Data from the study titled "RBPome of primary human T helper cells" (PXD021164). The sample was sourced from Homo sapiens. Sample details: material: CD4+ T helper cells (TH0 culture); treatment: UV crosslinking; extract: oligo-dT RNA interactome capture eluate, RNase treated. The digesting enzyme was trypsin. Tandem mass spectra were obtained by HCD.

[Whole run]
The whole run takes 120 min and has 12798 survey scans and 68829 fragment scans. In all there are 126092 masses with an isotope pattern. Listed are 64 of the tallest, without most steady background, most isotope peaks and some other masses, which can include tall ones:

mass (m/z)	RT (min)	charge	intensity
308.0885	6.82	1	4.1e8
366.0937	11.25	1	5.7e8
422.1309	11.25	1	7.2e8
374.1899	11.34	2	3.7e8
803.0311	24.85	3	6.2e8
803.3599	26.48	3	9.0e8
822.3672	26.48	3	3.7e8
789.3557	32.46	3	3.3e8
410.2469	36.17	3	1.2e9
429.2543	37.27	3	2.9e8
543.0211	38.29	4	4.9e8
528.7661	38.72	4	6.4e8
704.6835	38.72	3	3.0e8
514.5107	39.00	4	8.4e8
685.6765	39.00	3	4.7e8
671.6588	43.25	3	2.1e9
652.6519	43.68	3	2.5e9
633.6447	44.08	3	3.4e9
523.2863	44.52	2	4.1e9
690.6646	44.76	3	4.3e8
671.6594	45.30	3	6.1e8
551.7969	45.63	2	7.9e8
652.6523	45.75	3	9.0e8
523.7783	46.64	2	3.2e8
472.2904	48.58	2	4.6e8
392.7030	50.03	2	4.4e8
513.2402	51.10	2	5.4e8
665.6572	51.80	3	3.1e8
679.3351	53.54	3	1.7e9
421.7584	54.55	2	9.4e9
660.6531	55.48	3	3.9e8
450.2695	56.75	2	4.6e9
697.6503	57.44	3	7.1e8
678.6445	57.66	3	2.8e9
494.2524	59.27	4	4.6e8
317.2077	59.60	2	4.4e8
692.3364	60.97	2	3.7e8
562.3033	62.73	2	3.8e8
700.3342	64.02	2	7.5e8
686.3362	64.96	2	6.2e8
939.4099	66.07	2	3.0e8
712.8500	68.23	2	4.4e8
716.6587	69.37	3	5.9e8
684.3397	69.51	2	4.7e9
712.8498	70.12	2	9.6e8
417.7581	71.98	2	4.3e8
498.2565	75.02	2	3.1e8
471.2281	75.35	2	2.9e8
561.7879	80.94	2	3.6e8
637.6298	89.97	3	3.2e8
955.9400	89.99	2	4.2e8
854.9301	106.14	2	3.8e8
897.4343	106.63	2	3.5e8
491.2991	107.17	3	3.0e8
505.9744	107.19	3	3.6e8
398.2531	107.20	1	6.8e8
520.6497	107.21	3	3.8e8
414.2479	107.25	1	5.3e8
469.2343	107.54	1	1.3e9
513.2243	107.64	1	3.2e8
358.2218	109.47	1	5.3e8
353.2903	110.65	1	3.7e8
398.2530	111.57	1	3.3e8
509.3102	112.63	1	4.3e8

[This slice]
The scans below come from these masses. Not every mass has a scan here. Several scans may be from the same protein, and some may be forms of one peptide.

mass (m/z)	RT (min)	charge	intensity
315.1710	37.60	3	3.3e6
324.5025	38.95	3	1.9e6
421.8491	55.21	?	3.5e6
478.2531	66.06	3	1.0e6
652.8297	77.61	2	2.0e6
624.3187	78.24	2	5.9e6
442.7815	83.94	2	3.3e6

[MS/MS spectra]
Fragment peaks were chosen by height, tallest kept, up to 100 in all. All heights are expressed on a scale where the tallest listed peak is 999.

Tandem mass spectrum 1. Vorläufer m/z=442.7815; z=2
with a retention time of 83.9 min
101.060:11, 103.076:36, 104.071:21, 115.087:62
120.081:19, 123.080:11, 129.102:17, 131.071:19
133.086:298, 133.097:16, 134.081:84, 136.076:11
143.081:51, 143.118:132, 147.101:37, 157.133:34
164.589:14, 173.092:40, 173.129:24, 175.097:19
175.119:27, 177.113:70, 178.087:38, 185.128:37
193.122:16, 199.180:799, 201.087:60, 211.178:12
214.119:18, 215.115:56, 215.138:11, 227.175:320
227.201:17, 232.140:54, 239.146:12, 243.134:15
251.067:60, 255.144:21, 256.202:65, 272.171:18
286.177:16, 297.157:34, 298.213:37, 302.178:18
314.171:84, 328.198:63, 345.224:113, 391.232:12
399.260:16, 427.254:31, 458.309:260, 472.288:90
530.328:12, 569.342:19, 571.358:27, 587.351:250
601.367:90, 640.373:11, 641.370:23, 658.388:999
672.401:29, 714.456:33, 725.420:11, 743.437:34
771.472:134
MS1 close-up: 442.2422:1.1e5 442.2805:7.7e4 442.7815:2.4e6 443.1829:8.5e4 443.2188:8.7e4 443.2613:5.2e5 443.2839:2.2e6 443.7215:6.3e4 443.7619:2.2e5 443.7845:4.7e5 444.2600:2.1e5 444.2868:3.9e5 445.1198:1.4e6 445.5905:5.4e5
Call: LLP[+15.9949]SLIGR [favoured]
Marked peaks: y(6) = 658.388 | a(2) = 199.180 | b(2) = 227.175 | y(4) = 458.309 | y(7) = 771.472 | y(3) = 345.224 | internal-LP[+15.9949]S = 314.171 | y(3)-NH3 = 328.198 | internal-P[+15.9949]S = 201.087 | y(2)-NH3 = 215.115 | y(2) = 232.140 | internal-P[+15.9949]S-CO = 173.092 | b(4) = 427.254 | y(1) = 175.119 | a(4) = 399.260 | y(6)-H2O = 640.373

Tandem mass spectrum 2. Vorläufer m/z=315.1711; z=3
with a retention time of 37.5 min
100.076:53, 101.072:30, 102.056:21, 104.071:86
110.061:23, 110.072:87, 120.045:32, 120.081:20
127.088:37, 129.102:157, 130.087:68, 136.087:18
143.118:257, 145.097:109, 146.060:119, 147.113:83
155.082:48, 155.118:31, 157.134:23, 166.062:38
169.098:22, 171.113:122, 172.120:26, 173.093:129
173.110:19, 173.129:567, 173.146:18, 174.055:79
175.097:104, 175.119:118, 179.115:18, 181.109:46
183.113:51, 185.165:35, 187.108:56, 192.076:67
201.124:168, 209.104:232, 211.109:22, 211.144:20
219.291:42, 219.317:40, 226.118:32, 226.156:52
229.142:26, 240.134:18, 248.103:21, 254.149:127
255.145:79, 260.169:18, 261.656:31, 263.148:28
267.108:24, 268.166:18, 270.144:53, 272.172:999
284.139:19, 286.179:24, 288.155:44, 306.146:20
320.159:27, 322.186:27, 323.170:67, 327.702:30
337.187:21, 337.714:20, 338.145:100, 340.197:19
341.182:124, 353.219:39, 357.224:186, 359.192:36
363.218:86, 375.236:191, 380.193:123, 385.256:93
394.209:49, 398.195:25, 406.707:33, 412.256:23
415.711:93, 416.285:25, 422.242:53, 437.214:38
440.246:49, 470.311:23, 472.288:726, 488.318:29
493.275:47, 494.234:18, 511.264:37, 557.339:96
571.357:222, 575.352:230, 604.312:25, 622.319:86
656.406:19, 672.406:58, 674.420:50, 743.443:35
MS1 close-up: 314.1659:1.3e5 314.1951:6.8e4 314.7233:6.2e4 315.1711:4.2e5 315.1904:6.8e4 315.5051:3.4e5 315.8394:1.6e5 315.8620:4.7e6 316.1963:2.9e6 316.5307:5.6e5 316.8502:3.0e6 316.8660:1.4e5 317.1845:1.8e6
Call: LAHEVGW[+3.9949]K [uncertain]
Marked peaks: y(1)-H2O = 129.102 | y(6)²⁺ = 380.193 | y(7)²⁺ = 415.711 | imm. H = 110.072 | y(5) = 622.319 | y(1) = 147.113 | y(1)-NH3 = 130.087 | y(3) = 394.209 | y(4) = 493.275 | y(7)-H2O²⁺ = 406.707 | b(4)²⁺ = 226.118 | b(3) = 322.186 | y(2)-NH3 = 320.159 | y(5)-H2O = 604.312 | a(2) = 157.134 | y(2)²⁺ = 169.098 | y(2) = 337.187 | imm. E = 102.056

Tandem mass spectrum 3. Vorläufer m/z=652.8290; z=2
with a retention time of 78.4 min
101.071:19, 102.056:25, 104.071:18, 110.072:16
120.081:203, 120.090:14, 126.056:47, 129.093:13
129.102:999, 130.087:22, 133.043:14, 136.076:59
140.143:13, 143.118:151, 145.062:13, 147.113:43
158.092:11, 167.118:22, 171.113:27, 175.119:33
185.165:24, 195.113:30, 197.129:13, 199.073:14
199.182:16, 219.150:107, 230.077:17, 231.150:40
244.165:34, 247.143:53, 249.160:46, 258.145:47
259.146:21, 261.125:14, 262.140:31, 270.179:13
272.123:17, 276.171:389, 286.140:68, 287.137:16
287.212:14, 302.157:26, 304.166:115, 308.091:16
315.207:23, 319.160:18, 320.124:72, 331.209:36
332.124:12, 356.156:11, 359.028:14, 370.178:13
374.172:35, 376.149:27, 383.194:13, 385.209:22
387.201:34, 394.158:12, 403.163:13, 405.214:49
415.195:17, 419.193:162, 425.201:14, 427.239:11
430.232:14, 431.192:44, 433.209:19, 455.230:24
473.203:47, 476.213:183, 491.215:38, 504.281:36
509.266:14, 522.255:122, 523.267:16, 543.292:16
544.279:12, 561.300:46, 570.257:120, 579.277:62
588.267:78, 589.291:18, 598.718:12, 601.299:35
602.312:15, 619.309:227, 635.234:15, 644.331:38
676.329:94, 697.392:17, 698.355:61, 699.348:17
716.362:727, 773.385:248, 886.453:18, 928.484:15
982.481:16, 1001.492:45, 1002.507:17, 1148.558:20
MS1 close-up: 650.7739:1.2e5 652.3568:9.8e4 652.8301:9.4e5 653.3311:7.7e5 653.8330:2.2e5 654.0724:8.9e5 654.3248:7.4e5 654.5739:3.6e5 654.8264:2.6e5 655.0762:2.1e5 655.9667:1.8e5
Call: [+57.0215]-VFDGIPPPYDK [probable]
Marked peaks: a(1) = 129.102 | y(6) = 716.362 | a(2) = 276.171 | y(5) = 619.309 | imm. F = 120.081 | b(4) = 476.213 | b(3) = 419.193 | internal-GI-CO = 143.118 | y(4) = 522.255 | internal-PPPYD = 570.257 | b(2) = 304.166 | internal-FDG = 320.124 | internal-DGI = 286.140 | y(6)-H2O = 698.355 | imm. Y = 136.076 | internal-PPYD = 473.203 | a(5) = 561.300 | y(9) = 1001.492 | y(1) = 147.113 | y(5)-H2O = 601.299 | y(2) = 262.140 | internal-PP = 195.113 | internal-PYD = 376.149 | internal-GI = 171.113 | internal-PPPY = 455.230 | y(1)-NH3 = 130.087 | internal-PP-CO = 167.118 | y(10) = 1148.558 | internal-FDGI = 433.209 | b(5) = 589.291 | internal-PY = 261.125 | y(3) = 425.201 | internal-DGIP = 383.194

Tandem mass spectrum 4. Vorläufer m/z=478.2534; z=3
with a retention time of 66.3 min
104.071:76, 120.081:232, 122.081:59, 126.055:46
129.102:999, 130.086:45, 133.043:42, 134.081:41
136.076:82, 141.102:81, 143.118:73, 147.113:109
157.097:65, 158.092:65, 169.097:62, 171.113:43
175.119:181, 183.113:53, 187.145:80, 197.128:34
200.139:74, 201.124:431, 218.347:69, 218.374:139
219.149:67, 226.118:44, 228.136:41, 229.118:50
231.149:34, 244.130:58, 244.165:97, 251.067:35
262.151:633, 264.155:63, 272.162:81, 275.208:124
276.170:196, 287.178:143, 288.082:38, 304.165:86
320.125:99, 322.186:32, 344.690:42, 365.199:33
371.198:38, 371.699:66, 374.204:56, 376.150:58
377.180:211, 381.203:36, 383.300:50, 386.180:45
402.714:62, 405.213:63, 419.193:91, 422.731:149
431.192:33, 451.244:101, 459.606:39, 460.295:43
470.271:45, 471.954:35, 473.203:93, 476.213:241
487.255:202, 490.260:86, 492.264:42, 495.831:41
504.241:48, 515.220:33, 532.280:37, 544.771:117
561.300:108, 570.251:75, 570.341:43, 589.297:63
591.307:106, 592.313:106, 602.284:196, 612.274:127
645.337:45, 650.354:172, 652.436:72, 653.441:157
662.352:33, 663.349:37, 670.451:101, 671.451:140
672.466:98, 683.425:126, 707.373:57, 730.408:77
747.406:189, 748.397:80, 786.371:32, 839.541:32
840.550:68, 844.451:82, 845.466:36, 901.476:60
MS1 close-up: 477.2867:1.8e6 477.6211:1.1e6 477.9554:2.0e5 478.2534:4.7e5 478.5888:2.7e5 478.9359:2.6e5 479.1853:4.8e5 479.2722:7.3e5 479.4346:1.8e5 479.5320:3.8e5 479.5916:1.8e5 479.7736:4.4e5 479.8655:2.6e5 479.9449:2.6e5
Against scan 3, this peptide measures about 128.09 Da heavier. Recurring here: that scan's b(2), b(3), b(4), b(5) and y(1). Moved by the same mass: scan 3's y(4) to 650.354 (y(5) here), y(5) to 747.406 (y(6) here), y(6) to 844.451 (y(7) here).
Call: [+57.0215]-VFDGIPPPYDKK [probable]
Marked peaks: a(1) = 129.102 | b(4) = 476.213 | imm. F = 120.081 | a(2) = 276.170 | y(6) = 747.406 | y(5) = 650.354 | y(7)²⁺ = 422.731 | y(2) = 275.208 | y(1) = 147.113 | a(5) = 561.300 | internal-FDG = 320.125 | internal-PPYD = 473.203 | b(3) = 419.193 | b(2) = 304.165 | imm. Y = 136.076 | y(7) = 844.451 | internal-PPPYD = 570.251 | b(1) = 157.097 | b(5) = 589.297 | internal-PYD = 376.150 | y(6)²⁺ = 374.204 | internal-PYDK = 504.241 | y(1)-NH3 = 130.086 | y(8)-H2O²⁺ = 470.271 | y(6)-H2O²⁺ = 365.199

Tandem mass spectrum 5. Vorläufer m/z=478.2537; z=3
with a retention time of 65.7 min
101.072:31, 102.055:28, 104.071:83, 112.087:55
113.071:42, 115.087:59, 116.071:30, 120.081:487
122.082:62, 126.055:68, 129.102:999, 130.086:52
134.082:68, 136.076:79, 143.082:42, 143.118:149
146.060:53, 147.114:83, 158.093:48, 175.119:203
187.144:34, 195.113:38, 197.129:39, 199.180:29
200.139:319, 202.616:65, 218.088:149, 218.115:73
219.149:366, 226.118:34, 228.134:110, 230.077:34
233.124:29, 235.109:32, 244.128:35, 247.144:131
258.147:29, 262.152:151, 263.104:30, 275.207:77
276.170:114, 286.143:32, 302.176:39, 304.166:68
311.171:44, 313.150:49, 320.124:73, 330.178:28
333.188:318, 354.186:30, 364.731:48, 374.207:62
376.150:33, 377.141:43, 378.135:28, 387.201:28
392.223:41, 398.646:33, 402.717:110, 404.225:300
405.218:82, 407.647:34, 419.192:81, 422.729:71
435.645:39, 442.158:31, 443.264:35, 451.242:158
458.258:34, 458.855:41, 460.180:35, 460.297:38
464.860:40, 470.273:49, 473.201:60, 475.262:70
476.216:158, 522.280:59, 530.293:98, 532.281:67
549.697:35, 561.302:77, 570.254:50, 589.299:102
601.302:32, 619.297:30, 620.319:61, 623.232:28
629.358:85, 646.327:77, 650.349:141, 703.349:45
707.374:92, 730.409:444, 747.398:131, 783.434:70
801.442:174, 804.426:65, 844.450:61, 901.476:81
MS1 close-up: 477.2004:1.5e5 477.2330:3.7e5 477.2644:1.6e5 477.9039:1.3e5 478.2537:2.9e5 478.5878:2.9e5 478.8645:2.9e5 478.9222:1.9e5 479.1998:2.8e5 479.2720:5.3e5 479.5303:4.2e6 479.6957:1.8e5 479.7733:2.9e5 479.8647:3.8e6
Call: [+57.0215]-VFDGIPPPYDKK [outside chance] / VFDGIPPPYD[+57.0215]KK [outside chance] / VFD[+57.0215]GIPPPYDKK [outside chance]
Marked peaks, assuming the first: a(1) = 129.102 | imm. F = 120.081 | b(4) = 476.216 | y(5) = 650.349 | y(6) = 747.398 | a(2) = 276.170 | b(5) = 589.299 | y(1) = 147.114 | b(3) = 419.192 | imm. Y = 136.076 | y(2) = 275.207 | a(5) = 561.302 | internal-FDG = 320.124 | y(7)²⁺ = 422.729 | b(2) = 304.166 | y(6)²⁺ = 374.207 | y(7) = 844.450 | internal-PPYD = 473.201 | y(1)-NH3 = 130.086 | internal-PPPYD = 570.254 | y(8)-H2O²⁺ = 470.273 | internal-PYD = 376.150 | internal-PPYDK = 601.302

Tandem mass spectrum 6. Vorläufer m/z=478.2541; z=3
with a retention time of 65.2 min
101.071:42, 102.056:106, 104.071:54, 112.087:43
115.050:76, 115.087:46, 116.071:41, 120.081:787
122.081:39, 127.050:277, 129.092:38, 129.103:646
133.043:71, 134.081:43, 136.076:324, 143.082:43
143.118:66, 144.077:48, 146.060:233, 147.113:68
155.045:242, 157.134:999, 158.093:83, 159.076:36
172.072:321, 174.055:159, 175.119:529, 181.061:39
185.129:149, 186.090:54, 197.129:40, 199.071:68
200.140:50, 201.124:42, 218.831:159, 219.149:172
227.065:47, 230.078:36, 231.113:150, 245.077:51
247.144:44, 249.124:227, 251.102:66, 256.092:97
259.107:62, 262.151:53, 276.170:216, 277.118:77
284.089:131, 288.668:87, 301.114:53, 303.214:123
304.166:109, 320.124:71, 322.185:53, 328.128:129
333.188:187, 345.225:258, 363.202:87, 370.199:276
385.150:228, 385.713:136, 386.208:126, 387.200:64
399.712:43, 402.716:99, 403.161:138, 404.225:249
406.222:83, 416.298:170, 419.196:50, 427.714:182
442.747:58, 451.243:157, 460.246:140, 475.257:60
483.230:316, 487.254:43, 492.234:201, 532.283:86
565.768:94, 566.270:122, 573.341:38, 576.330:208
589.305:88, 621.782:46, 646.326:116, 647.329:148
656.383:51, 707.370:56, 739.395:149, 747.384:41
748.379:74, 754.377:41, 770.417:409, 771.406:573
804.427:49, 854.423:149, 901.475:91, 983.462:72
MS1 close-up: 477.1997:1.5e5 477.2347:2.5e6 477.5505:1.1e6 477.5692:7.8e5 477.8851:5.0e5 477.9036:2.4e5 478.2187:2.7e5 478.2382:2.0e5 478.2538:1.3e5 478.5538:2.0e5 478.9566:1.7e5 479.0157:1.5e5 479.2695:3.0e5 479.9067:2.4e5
Call: VFDGIPPPYD[+57.0215]KK [outside chance] / VFDGIPPPYDK[+57.0215]K [outside chance]
Marked peaks, assuming the first: imm. F = 120.081 | y(1)-H2O = 129.103 | imm. Y = 136.076 | a(2) = 219.149 | y(7)²⁺ = 451.243 | y(6)²⁺ = 402.716 | y(7) = 901.475 | b(5) = 532.283 | y(1) = 147.113 | y(5) = 707.370 | b(4) = 419.196 | y(6) = 804.427 | b(2) = 247.144

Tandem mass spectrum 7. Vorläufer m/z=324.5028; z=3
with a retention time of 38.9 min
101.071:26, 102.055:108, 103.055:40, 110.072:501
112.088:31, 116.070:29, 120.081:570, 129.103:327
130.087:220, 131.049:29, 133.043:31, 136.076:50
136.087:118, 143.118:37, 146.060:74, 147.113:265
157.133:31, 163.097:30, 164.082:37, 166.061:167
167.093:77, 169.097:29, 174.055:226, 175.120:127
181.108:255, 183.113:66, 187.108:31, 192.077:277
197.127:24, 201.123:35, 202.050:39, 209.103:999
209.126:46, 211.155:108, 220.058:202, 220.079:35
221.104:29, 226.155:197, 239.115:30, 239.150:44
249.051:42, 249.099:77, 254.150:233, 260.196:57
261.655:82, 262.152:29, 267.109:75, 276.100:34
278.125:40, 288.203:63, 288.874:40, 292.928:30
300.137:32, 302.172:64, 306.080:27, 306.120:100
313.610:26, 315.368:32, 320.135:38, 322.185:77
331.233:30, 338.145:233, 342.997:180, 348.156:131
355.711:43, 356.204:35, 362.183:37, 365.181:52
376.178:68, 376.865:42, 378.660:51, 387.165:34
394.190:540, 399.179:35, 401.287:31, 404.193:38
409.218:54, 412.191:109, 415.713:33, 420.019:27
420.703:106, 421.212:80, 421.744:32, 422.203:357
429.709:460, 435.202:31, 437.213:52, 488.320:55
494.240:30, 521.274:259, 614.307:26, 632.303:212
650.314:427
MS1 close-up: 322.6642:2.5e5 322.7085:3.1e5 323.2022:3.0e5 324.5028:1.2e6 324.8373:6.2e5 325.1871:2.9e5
Call: LAHEVGW[+31.9898]K [probable]
Marked peaks: y(6)²⁺ = 394.190 | imm. H = 110.072 | y(7)²⁺ = 429.709 | y(5) = 650.314 | y(3) = 422.203 | y(1)-H2O = 129.103 | y(1) = 147.113 | y(4) = 521.274 | internal-AHE = 338.145 | y(1)-NH3 = 130.087 | y(5)-H2O = 632.303 | y(2)-NH3 = 348.156 | imm. E = 102.055 | y(7)-H2O²⁺ = 420.703 | b(3) = 322.185 | internal-AHEV = 437.213 | y(2) = 365.181 | internal-AHE-H2O = 320.135 | b(7)-H2O²⁺ = 404.193 | a(2) = 157.133

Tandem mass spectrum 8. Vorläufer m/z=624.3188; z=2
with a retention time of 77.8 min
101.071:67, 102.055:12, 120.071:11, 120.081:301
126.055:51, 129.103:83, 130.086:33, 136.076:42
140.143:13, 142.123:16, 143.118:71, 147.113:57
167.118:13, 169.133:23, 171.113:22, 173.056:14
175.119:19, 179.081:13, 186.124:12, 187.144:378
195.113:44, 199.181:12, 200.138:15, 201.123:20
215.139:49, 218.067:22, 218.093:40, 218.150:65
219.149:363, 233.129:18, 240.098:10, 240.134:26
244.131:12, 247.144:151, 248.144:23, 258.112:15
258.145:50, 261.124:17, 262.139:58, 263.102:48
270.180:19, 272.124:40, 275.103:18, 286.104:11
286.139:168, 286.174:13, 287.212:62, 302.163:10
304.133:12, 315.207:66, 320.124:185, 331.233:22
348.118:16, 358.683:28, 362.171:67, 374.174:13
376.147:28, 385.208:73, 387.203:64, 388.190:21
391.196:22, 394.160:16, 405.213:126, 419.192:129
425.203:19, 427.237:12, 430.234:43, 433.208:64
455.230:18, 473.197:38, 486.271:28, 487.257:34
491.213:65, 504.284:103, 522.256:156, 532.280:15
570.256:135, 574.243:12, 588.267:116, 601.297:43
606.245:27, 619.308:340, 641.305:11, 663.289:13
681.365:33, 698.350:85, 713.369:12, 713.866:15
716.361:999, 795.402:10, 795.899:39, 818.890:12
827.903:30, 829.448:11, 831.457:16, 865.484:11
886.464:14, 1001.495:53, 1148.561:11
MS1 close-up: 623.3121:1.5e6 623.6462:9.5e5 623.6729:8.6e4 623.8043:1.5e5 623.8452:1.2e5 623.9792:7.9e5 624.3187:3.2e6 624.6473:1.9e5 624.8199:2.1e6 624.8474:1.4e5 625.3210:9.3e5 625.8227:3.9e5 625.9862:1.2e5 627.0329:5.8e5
Compared with scan 3, this peptide measures about 57.02 Da lighter. The peaks in common include scan 3's y(1), y(2), y(3), y(4), y(5), y(6), y(9) and y(10). Shifted by that mass: scan 3's b(2) to 247.144, b(3) to 362.171, b(4) to 419.192, b(5) to 532.280.
Call: VFDGIPPPYDK [secure]
Marked peaks: y(6) = 716.361 | a(2) = 219.149 | y(5) = 619.308 | imm. F = 120.081 | internal-FDG = 320.124 | internal-DGI = 286.139 | y(4) = 522.256 | b(2) = 247.144 | internal-PPPYD = 570.256 | b(4) = 419.192 | a(5) = 504.284 | y(6)-H2O = 698.350 | y(1)-H2O = 129.103 | internal-GI-CO = 143.118 | b(3) = 362.171 | internal-FDGI = 433.208 | y(2) = 262.139 | y(1) = 147.113 | y(9) = 1001.495 | internal-FD = 263.102 | internal-PP = 195.113 | y(5)-H2O = 601.297 | imm. Y = 136.076 | y(1)-NH3 = 130.086 | internal-PYD = 376.147 | y(6)²⁺ = 358.683 | internal-GI = 171.113 | a(4) = 391.196 | y(3) = 425.203 | internal-PPPY = 455.230 | internal-PY-CO = 233.129 | internal-PY = 261.124 | b(5) = 532.280 | y(8) = 886.464 | internal-DG = 173.056 | internal-PP-CO = 167.118 | y(2)-H2O = 244.131 | y(7) = 829.448 | y(10) = 1148.561

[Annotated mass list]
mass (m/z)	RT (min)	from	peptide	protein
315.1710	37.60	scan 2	LAHEVGW[+3.9949]K (only a guess)	RPL13A, if the peptide is right
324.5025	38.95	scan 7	LAHEVGW[+31.9898]K	RPL13A
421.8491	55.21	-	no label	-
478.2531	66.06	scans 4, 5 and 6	[+57.0215]-VFDGIPPPYDKK	RPL13A (or a close relative)
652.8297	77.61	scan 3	[+57.0215]-VFDGIPPPYDK	RPL13A (or a close relative)
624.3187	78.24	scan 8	VFDGIPPPYDK	RPL13A (or a close relative)
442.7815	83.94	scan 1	LLP[+15.9949]SLIGR (uncertain)	RSL1D1, if the peptide is right

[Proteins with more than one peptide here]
- Scans 3, 4, 7 and 8: 3 peptides of Large ribosomal subunit protein uL13 (RPL13A, P40429). These scans cover residues 104-115 and 141-148 of its 203 residues. 2 of the peptides could also come from a close relative. Scans 2, 5 and 6 may belong here too.